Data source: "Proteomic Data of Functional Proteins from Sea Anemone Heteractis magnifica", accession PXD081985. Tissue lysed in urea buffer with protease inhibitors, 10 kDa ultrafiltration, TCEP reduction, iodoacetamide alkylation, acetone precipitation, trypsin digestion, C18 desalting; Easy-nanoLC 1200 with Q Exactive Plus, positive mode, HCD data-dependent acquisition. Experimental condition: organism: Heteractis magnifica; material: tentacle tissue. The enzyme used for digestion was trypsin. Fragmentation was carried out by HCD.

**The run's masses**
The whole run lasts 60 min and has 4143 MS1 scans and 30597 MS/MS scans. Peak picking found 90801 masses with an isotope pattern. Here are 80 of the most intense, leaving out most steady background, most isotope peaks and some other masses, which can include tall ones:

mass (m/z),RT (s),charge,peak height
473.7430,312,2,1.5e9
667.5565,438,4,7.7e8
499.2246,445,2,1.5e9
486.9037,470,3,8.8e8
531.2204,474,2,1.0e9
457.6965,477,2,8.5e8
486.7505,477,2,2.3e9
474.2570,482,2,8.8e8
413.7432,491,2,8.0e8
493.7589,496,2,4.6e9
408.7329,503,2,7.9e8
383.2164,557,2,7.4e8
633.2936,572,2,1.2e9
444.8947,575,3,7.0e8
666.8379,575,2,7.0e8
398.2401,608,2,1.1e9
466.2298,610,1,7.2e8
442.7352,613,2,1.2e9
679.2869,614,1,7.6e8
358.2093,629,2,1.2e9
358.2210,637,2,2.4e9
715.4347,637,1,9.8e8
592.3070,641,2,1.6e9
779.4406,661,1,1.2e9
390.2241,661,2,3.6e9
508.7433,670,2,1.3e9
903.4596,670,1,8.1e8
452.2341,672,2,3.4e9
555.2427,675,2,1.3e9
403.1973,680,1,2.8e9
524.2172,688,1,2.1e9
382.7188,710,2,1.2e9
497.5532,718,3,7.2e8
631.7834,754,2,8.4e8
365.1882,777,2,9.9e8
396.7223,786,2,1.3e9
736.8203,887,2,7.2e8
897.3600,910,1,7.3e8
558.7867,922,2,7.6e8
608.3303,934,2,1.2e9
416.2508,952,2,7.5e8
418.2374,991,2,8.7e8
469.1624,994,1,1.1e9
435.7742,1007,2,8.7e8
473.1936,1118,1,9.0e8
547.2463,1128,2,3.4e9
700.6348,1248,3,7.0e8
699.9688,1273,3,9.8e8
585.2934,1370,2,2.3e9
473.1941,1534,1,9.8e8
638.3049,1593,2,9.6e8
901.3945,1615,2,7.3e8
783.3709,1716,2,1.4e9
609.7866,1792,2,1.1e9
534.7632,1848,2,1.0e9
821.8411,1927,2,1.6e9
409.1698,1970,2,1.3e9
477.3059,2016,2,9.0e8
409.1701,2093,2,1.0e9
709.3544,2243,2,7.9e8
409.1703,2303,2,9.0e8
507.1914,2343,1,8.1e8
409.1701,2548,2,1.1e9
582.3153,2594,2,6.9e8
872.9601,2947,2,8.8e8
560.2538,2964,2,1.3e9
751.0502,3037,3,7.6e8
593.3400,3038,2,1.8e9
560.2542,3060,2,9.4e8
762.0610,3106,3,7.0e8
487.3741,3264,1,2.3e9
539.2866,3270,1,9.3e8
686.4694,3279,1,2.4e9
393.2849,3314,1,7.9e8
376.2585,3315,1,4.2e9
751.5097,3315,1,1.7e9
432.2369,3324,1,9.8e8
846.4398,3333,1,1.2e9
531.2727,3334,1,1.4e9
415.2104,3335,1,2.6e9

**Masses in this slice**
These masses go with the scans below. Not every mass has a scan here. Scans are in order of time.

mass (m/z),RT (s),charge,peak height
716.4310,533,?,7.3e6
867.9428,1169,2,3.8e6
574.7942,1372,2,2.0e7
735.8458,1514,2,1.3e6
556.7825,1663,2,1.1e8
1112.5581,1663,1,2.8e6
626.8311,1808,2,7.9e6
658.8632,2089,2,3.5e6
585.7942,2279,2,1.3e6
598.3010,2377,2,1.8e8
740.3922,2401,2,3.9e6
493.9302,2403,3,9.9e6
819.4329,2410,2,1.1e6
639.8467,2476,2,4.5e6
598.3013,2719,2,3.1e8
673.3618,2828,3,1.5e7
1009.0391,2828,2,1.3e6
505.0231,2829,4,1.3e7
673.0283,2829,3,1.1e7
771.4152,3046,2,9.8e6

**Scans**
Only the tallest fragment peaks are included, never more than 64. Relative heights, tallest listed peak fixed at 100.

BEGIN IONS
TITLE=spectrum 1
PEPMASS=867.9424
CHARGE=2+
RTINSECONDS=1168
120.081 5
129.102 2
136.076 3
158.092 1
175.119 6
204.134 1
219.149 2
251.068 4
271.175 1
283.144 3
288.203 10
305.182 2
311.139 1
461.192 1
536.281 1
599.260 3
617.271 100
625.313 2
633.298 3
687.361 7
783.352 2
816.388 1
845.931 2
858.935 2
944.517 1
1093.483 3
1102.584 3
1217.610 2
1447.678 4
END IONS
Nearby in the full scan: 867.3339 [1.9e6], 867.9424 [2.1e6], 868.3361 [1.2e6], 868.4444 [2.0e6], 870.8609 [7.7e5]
Assignment: VFDRDGTGTVQAAELR
P(correct): 90%
Other possibilities: -
Peak annotations:
120.081,imm F
158.092,y1-NH3
175.119,y1
219.149,a2
271.175,y2-NH3
288.203,y2
633.298,b5
687.361,y13++
858.935,p-H2O++
944.517,y9
1102.584,y11
1217.610,y12
1447.678,b14

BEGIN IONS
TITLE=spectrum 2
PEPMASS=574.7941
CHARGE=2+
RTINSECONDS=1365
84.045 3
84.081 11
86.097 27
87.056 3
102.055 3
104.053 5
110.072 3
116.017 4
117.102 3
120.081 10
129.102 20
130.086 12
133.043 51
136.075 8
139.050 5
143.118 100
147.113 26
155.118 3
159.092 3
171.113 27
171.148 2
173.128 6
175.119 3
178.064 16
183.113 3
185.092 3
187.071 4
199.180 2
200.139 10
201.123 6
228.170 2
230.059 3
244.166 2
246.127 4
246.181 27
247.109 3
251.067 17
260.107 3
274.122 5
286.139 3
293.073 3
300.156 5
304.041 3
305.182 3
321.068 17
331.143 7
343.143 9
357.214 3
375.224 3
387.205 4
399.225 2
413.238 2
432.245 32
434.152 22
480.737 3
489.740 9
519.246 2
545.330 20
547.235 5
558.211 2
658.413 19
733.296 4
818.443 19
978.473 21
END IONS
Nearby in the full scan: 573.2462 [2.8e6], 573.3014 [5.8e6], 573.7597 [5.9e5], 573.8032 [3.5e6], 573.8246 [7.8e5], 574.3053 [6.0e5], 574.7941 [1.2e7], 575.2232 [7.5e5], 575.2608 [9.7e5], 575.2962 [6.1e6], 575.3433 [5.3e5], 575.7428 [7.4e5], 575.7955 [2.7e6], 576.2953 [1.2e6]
Assignment: AVC(cam)C(cam)LIGEVK
P(correct): 99%
Other possibilities: -
Peak annotations:
84.045,imm E-H2O
84.081,imm K-NH3
86.097,imm L/I
102.055,imm E
129.102,y1-H2O
130.086,y1-NH3
133.043,imm C(cam)
143.118,a2
147.113,y1
171.113,b2
187.071,int. GE
228.170,y2-H2O
246.127,int. C(cam)L-CO
246.181,y2
260.107,int. VC(cam)
274.122,int. C(cam)L
286.139,int. GEV
293.073,int. C(cam)C(cam)-CO
300.156,int. IGE
321.068,int. C(cam)C(cam)
331.143,b3
357.214,y3-H2O
375.224,y3
387.205,int. C(cam)LI
399.225,int. IGEV
413.238,int. LIGE
432.245,y4
434.152,int. C(cam)C(cam)L
480.737,y8-H2O++
489.740,y8++
545.330,y5
547.235,int. C(cam)C(cam)LI
658.413,y6
818.443,y7
978.473,y8

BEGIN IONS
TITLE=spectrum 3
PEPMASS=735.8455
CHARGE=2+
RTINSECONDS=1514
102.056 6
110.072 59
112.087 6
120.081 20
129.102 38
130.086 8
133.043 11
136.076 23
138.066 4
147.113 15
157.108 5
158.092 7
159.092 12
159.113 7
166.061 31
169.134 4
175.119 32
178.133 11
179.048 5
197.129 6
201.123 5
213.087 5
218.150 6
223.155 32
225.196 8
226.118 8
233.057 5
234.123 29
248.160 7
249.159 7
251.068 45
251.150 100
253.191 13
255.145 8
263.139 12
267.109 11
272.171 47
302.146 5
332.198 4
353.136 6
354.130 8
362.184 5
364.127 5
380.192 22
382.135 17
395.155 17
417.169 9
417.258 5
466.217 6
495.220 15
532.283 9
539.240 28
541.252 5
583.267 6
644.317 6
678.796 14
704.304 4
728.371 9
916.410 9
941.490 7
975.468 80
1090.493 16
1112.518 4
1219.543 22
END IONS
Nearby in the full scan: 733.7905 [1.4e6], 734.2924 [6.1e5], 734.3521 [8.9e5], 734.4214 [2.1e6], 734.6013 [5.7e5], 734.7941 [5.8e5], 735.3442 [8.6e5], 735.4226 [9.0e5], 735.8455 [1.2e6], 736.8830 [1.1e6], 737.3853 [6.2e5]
Assignment: LHEDPSFGWEPR isolated at M+1
P(correct): 99%
Other possibilities: -
Peak annotations:
102.056,imm E
110.072,imm H
112.087,imm R-NH3
120.081,imm F
157.108,y1-H2O
158.092,y1-NH3
159.092,imm W
175.119,y1
213.087,int. DP
223.155,a2
251.150,b2
255.145,y2-NH3
267.109,int. HE
272.171,y2
362.184,b3-H2O
364.127,int. HED-H2O
380.192,b3
382.135,int. HED
495.220,b4
644.317,y5
678.796,y11++
704.304,int. PSFGWE
975.468,y8
1090.493,y9
1219.543,y10

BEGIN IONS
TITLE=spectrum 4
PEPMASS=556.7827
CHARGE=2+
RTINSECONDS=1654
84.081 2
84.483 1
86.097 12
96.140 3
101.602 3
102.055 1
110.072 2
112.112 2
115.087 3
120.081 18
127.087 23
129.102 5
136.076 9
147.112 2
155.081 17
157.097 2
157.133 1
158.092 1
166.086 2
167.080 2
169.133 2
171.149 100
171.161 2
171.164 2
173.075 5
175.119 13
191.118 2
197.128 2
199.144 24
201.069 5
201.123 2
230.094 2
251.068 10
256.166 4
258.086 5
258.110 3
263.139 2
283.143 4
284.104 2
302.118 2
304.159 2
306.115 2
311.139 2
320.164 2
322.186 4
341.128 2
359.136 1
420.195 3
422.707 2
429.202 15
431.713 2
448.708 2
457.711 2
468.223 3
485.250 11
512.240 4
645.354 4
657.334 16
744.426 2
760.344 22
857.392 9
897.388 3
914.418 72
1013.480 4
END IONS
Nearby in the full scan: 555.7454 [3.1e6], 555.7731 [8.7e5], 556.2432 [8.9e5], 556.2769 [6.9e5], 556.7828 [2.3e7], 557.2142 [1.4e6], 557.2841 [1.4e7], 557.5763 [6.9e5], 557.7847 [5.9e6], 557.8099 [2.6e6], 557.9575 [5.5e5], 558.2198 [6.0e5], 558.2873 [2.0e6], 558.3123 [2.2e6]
Assignment: VVGPCTAYFR
P(correct): 99%
Other possibilities: -
Peak annotations:
120.081,imm F
127.087,int. GP-CO
129.102,int. VG-CO
136.076,imm Y
155.081,int. GP
157.097,int. VG
158.092,y1-NH3
171.149,a2
173.075,int. PC-CO
175.119,y1
199.144,b2
201.069,int. PC
256.166,b3
283.143,int. YF-CO
284.104,int. PCT-H2O
302.118,int. PCT
311.139,int. YF
320.164,y5-H2O++
322.186,y2
359.136,int. GPCT
420.195,y7-H2O++
429.202,y7++
448.708,y8-H2O++
457.711,y8++
468.223,y3-NH3
485.250,y3
657.334,y5
760.344,y6
857.392,y7
897.388,y8-NH3
914.418,y8
1013.480,y9

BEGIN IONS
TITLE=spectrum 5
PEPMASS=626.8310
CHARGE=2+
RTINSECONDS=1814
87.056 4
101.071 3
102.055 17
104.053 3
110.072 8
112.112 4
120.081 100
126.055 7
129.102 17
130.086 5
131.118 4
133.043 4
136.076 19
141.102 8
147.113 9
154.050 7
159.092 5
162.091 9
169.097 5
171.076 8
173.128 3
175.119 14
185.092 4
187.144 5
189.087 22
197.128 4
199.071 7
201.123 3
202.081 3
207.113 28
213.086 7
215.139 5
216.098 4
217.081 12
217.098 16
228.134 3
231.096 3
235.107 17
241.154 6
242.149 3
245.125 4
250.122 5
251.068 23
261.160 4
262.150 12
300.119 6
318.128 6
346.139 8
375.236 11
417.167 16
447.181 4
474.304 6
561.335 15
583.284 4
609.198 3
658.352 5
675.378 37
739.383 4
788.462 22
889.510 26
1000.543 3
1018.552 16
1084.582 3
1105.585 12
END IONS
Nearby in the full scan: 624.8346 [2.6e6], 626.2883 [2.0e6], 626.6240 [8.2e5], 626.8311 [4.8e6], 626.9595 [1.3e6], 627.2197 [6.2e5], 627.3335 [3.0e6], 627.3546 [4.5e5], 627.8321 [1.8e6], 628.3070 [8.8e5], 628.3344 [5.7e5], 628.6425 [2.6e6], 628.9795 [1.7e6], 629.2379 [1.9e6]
Assignment: FSETLNSVISR
P(correct): 99%
Other possibilities: -
Peak annotations:
87.056,imm N
102.055,imm E
120.081,imm F
173.128,int. IS-CO
175.119,y1
187.144,int. TL-CO
189.087,int. SE-CO
197.128,int. TL-H2O
199.071,int. SE-H2O
201.123,int. IS
202.081,int. NS
207.113,a2
213.086,int. ET-H2O
215.139,int. TL
217.081,int. SE
217.098,b2-H2O
228.134,int. LN
231.096,int. ET
235.107,b2
245.125,y2-NH3
262.150,y2
300.119,int. SET-H2O
318.128,int. SET
346.139,b3-H2O
375.236,y3
474.304,y4
561.335,y5
658.352,y6-NH3
675.378,y6
788.462,y7
889.510,y8
1000.543,y9-H2O
1018.552,y9
1105.585,y10

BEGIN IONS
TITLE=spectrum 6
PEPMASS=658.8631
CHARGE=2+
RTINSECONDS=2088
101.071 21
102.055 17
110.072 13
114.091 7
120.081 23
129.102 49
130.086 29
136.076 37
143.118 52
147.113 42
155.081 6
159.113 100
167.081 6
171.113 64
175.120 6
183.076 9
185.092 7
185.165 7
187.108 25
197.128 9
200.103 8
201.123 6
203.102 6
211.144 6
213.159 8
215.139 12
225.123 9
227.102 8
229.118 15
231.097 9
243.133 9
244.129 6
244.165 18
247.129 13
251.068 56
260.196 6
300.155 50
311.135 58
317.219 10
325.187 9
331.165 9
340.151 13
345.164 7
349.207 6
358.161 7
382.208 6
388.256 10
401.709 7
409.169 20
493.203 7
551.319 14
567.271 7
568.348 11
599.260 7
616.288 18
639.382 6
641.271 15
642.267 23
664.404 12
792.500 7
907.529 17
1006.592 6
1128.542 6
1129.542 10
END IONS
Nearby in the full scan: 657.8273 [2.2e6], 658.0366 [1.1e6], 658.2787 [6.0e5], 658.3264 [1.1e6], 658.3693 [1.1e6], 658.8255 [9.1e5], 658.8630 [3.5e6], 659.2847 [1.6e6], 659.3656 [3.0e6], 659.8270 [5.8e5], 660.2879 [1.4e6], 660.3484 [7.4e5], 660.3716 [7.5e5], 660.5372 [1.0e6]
Assignment: (pyro)-QAQVDKLYAGLK
P(correct): 99%
Other possibilities: -
Peak annotations:
101.071,imm Q
129.102,y1-H2O
130.086,y1-NH3
136.076,imm Y
147.113,y1
155.081,a2
183.076,b2
260.196,y2
311.135,b3
317.219,y3
388.256,y4
551.319,y5
664.404,y6
792.500,y7
907.529,y8
1006.592,y9

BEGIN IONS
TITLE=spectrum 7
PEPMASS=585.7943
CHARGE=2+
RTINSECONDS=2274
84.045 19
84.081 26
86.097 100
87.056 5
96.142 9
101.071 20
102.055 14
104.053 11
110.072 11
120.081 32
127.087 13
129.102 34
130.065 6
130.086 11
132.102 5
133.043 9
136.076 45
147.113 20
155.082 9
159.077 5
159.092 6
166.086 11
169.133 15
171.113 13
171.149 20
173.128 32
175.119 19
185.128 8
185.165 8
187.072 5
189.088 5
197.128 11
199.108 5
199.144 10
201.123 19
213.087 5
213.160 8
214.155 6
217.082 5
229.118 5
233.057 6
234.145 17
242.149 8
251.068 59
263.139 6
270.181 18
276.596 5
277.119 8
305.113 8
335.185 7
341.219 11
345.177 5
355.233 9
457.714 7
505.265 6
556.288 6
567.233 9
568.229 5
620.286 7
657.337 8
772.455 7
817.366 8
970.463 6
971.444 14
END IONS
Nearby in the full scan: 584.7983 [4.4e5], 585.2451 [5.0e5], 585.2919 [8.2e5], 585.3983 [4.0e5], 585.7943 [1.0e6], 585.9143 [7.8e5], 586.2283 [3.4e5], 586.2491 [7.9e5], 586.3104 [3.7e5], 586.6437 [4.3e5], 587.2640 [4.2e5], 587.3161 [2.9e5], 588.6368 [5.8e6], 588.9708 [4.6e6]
Assignment: VVGPC(cam)TAYFR isolated at M+1
P(correct): 95%
Other possibilities: -
Peak annotations:
120.081,imm F
133.043,imm C(cam)
136.076,imm Y
171.149,a2
175.119,y1
199.144,b2
457.714,y7++
556.288,y4
657.337,y5
817.366,y6
971.444,y8

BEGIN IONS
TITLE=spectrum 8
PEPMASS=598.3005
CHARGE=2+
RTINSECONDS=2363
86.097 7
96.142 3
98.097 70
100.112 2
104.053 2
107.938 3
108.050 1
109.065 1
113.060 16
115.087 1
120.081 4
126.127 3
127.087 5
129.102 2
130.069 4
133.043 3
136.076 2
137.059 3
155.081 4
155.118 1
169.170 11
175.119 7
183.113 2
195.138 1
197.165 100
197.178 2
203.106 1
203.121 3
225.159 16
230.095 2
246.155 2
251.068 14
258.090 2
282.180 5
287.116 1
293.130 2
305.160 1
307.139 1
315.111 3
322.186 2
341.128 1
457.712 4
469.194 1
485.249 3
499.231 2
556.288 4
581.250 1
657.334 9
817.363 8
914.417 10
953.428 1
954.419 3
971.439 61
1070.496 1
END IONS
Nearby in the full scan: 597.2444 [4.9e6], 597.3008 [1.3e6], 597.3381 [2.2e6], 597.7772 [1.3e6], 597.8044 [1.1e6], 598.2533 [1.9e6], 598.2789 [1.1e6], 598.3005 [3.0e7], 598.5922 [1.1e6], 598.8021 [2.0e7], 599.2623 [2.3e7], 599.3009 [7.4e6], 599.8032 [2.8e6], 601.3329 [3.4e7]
Against scan 4, this peptide measures about 83.04 Da heavier. Recurring here: that scan's y1, y2, y3 and y5. Moved by the same mass: that scan's b2 to 282.180 (b3 here).
Assignment: (+26)-VVGPC(cam)TAYFR
P(correct): 75%
Other possibilities: -
Peak annotations:
98.097,a1
120.081,imm F
127.087,int. GP-CO
133.043,imm C(cam)
136.076,imm Y
155.081,int. GP
175.119,y1
197.165,a2
225.159,b2
230.095,int. PC(cam)-CO
258.090,int. PC(cam)
282.180,b3
305.160,y2-NH3
315.111,int. GPC(cam)
322.186,y2
457.712,y7++
485.249,y3
556.288,y4
657.334,y5
817.363,y6
914.417,y7
953.428,y8-H2O
954.419,y8-NH3
971.439,y8
1070.496,y9

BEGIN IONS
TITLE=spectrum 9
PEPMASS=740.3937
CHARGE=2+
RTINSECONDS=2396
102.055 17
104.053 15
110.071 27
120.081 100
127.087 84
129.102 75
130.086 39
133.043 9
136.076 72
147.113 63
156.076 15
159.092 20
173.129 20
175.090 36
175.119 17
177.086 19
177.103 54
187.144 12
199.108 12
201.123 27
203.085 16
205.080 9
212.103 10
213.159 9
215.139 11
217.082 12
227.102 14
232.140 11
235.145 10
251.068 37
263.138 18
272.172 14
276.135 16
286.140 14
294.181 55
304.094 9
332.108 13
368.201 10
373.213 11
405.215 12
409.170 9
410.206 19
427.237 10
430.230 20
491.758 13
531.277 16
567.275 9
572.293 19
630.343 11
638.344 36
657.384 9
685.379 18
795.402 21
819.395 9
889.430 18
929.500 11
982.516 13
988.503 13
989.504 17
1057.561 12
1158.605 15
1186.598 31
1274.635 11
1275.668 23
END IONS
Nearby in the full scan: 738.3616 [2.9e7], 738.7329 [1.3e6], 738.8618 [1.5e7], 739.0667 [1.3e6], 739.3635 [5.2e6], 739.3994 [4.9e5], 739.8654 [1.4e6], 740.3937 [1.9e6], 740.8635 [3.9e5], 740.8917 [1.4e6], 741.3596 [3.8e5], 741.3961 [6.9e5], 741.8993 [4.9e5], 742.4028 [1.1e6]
Assignment: GFPNRIPFQEFK
P(correct): 99%
Other possibilities: -
Peak annotations:
102.055,imm E
120.081,imm F
129.102,y1-H2O
130.086,y1-NH3
147.113,y1
177.103,a2
294.181,y2
368.201,int. PNR
405.215,y3-H2O
572.293,b5
638.344,y10++
657.384,a6
685.379,b6
795.402,y6
929.500,b8
1057.561,b9
1158.605,a10
1186.598,b10

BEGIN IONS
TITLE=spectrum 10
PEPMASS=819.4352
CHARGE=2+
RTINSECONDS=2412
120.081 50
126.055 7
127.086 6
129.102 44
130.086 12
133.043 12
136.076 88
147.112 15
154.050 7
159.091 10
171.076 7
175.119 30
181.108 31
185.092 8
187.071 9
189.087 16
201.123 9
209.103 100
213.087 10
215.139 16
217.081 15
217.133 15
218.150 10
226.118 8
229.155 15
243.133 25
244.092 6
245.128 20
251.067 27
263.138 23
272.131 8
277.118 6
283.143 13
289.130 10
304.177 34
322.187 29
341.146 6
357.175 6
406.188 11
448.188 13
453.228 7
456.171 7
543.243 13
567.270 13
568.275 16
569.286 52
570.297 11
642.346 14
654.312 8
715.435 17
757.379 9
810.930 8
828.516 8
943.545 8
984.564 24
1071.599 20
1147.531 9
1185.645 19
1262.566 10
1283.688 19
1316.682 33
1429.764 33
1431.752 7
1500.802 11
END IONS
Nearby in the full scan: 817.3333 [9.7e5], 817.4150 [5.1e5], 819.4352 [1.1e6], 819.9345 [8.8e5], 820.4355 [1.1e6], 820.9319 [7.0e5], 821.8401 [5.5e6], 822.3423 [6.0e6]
Assignment: HAIMNSPQMVAALVR
P(correct): 99%
Other possibilities: -
Peak annotations:
175.119,y1
181.108,a2
209.103,b2
304.177,b3-H2O
322.187,b3
453.228,b4
567.270,b5
984.564,y9
1071.599,y10
1185.645,y11
1316.682,y12
1429.764,y13
1500.802,y14

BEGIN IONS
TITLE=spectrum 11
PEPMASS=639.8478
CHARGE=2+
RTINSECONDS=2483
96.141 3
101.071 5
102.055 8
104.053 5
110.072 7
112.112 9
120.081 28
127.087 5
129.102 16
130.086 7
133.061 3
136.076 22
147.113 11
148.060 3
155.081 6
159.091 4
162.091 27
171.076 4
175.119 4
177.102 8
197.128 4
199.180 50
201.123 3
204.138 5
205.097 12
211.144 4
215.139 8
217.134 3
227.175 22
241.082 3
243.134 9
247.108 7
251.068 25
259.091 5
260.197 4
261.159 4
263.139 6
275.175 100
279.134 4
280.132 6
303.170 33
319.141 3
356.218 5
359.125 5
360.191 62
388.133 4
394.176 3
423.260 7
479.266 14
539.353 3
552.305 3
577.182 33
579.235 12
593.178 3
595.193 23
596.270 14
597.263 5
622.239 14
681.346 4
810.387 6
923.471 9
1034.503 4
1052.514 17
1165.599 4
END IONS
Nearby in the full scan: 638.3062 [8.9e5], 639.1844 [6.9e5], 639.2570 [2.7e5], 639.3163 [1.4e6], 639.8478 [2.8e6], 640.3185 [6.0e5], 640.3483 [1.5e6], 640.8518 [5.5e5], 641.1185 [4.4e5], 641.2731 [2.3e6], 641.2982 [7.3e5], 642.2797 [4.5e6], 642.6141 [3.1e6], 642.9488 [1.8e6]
Assignment: ILELEEEYIK
P(correct): 99%
Other possibilities: -
Peak annotations:
102.055,imm E
129.102,y1-H2O
130.086,y1-NH3
136.076,imm Y
147.113,y1
199.180,a2
227.175,b2
260.197,y2
356.218,b3
388.133,int. EEE
423.260,y3
552.305,y4
681.346,y5
810.387,y6
923.471,y7
1034.503,y8-H2O
1052.514,y8
1165.599,y9

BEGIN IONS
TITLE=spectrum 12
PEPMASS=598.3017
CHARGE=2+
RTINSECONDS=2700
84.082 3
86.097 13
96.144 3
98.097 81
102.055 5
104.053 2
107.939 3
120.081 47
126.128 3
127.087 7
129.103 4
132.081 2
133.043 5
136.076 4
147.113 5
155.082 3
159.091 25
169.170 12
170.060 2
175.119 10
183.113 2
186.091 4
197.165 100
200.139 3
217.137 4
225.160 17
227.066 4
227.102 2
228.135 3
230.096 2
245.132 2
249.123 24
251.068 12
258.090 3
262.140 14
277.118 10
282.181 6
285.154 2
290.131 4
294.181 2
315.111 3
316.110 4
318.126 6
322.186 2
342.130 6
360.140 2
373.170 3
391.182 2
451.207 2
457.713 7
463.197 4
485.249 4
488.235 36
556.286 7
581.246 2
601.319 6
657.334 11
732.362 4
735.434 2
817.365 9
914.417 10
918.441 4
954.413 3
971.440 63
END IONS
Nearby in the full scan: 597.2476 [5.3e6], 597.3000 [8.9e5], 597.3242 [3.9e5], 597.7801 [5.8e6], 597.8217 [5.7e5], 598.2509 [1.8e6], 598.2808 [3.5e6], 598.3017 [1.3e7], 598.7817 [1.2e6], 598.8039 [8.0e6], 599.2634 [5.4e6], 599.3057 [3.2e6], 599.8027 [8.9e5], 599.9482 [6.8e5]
Relative to scan 4, this peptide measures about 83.04 Da heavier. Shared peaks include scan 4's y1, y2, y3 and y5. Shifted by that mass: that scan's b2 to 282.181 (b3 here).
Assignment: (+26)-VVGPC(cam)TAYFR
P(correct): 80%
Other possibilities: -
Peak annotations:
98.097,a1
120.081,imm F
127.087,int. GP-CO
133.043,imm C(cam)
136.076,imm Y
155.082,int. GP
175.119,y1
197.165,a2
225.160,b2
230.096,int. PC(cam)-CO
258.090,int. PC(cam)
282.181,b3
315.111,int. GPC(cam)
322.186,y2
457.713,y7++
485.249,y3
556.286,y4
657.334,y5
817.365,y6
914.417,y7
954.413,y8-NH3
971.440,y8

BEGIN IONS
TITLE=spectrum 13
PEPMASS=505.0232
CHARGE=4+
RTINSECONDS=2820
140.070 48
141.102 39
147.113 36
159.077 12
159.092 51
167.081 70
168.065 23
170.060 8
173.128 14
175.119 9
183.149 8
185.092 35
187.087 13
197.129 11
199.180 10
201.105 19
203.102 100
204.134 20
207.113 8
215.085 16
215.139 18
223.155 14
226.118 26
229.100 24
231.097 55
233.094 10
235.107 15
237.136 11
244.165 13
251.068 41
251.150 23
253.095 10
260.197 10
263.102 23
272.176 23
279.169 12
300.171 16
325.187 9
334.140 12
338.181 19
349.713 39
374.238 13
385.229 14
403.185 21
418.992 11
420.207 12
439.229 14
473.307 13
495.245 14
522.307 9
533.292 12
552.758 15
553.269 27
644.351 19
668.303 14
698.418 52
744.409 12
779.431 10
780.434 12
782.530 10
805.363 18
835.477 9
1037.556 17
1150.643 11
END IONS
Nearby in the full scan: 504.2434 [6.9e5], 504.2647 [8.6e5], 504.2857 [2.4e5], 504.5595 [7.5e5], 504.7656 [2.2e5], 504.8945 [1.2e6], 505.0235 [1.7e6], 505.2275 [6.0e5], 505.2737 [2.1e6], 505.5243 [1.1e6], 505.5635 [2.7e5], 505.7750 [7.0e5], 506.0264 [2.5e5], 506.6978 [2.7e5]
Assignment: TELWTVHLAMHPQVNLK
P(correct): 99%
Other possibilities: -
Peak annotations:
147.113,y1
159.092,imm W
203.102,a2
231.097,b2
260.197,y2
325.187,int. PQV
338.181,int. TVH
349.713,y6++
374.238,y3
439.229,int. PQVN
473.307,y4
644.351,y11++
698.418,y6
744.409,y13++
835.477,y7
1037.556,y9
1150.643,y10

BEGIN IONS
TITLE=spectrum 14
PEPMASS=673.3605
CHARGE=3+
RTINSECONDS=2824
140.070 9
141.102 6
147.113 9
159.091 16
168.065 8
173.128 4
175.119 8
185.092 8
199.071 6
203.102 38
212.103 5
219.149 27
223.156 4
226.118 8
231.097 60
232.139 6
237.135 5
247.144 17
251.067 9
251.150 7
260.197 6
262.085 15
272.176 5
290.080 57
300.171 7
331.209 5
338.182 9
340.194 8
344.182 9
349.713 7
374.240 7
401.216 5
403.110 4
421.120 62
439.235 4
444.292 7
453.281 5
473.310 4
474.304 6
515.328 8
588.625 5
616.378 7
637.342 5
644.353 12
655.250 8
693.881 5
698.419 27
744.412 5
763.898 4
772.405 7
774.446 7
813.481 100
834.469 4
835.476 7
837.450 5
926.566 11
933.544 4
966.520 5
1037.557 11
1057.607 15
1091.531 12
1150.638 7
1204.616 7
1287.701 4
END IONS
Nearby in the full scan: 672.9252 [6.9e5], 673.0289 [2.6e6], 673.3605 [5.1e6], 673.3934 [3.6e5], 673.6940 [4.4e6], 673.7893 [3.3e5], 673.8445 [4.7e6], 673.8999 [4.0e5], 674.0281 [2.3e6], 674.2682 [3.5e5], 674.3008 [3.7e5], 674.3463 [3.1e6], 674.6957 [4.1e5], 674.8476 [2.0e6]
Assignment: TELWTVHLAMHPQVNLK isolated at M+1
P(correct): 99%
Other possibilities: -
Peak annotations:
147.113,y1
159.091,imm W
203.102,a2
231.097,b2
260.197,y2
338.182,int. TVH
344.182,b3
349.713,y6++
374.240,y3
401.216,int. LWT
473.310,y4
644.353,y11++
693.881,y12++
698.419,y6
744.412,y13++
835.476,y7
837.450,y14++
966.520,y8
1037.557,y9
1150.638,y10
1287.701,y11

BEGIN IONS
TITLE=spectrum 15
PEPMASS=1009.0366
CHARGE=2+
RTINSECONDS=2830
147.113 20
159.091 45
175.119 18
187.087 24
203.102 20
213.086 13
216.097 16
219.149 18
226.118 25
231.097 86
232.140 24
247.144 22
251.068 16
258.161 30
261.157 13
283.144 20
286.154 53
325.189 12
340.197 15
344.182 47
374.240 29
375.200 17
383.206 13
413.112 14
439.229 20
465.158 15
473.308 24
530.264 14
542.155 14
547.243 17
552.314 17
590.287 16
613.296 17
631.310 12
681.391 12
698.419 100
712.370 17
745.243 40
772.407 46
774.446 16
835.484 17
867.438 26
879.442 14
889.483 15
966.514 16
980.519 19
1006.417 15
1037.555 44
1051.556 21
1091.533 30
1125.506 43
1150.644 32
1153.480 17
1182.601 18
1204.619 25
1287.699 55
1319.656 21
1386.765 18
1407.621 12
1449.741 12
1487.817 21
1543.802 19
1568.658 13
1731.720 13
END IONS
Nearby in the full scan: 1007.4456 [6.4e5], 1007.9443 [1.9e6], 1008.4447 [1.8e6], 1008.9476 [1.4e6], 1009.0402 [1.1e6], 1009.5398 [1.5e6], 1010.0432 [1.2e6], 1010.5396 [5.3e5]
The same neutral mass as scan 13, in a different charge state and at about the same time. Recurring here: that scan's b2, y1, y3, y4, y6, y7, y9 and y10.
Assignment: TELWTVHLAMHPQVNLK
P(correct): 99%
Other possibilities: -
Peak annotations:
147.113,y1
159.091,imm W
203.102,a2
213.086,b2-H2O
226.118,int. PQ
231.097,b2
325.189,int. PQV
344.182,b3
374.240,y3
439.229,int. PQVN
473.308,y4
530.264,b4
552.314,int. PQVNL
613.296,b5-H2O
631.310,b5
681.391,y6-NH3
698.419,y6
712.370,b6-H2O
835.484,y7
867.438,b7
879.442,b15++
966.514,y8
980.519,b8
1037.555,y9
1051.556,b9
1150.644,y10
1182.601,b10
1287.699,y11
1319.656,b11
1386.765,y12
1487.817,y13

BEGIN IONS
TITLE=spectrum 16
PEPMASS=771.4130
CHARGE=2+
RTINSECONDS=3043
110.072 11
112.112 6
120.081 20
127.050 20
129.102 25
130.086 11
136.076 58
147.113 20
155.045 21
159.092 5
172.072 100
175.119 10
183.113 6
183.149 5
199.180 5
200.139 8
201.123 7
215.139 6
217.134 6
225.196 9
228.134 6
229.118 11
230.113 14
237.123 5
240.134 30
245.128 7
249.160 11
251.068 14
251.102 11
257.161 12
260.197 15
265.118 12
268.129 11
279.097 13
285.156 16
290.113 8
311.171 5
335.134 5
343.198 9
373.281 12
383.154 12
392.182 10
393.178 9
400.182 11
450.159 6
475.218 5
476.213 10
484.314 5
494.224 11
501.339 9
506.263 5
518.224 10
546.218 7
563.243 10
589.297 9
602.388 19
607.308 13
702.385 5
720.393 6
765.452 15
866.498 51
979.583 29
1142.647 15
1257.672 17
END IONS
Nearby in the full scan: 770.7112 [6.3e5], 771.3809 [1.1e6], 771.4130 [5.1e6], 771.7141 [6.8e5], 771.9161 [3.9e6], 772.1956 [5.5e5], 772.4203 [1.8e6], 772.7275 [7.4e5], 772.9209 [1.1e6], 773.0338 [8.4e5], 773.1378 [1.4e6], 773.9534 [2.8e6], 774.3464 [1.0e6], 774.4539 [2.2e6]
Assignment: GNIDYITYTQILK
P(correct): 99%
Other possibilities: -
Peak annotations:
129.102,y1-H2O
130.086,y1-NH3
136.076,imm Y
147.113,y1
155.045,b2-NH3
172.072,b2
200.139,int. NI-CO
201.123,int. ID-CO
215.139,int. IT
228.134,int. NI
229.118,int. ID
230.113,int. TQ
237.123,int. TY-CO
251.102,int. DY-CO
257.161,a3
260.197,y2
265.118,int. TY
268.129,b3-NH3
279.097,int. DY
285.156,b3
343.198,int. TQI
373.281,y3
383.154,b4-NH3
392.182,int. IDY
393.178,int. YTQ
400.182,b4
484.314,y4-NH3
494.224,int. TYTQ
501.339,y4
506.263,int. YTQI
546.218,b5-NH3
563.243,b5
602.388,y5
765.452,y6
866.498,y7
979.583,y8
1142.647,y9
1257.672,y10

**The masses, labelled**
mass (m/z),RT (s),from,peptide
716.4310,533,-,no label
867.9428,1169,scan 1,VFDRDGTGTVQAAELR
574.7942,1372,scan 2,AVC(cam)C(cam)LIGEVK
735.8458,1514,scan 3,LHEDPSFGWEPR isolated at M+1
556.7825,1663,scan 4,VVGPCTAYFR
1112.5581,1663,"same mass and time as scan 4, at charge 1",VVGPCTAYFR
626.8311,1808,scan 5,FSETLNSVISR
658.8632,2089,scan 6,(pyro)-QAQVDKLYAGLK
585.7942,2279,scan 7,VVGPC(cam)TAYFR isolated at M+1
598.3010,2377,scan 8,(+26)-VVGPC(cam)TAYFR (uncertain)
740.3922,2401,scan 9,GFPNRIPFQEFK
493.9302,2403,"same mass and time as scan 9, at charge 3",GFPNRIPFQEFK
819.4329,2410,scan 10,HAIMNSPQMVAALVR
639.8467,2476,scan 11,ILELEEEYIK
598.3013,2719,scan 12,(+26)-VVGPC(cam)TAYFR (uncertain)
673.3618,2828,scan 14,TELWTVHLAMHPQVNLK isolated at M+1
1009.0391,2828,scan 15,TELWTVHLAMHPQVNLK
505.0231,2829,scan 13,TELWTVHLAMHPQVNLK
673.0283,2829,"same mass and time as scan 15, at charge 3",TELWTVHLAMHPQVNLK
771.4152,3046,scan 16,GNIDYITYTQILK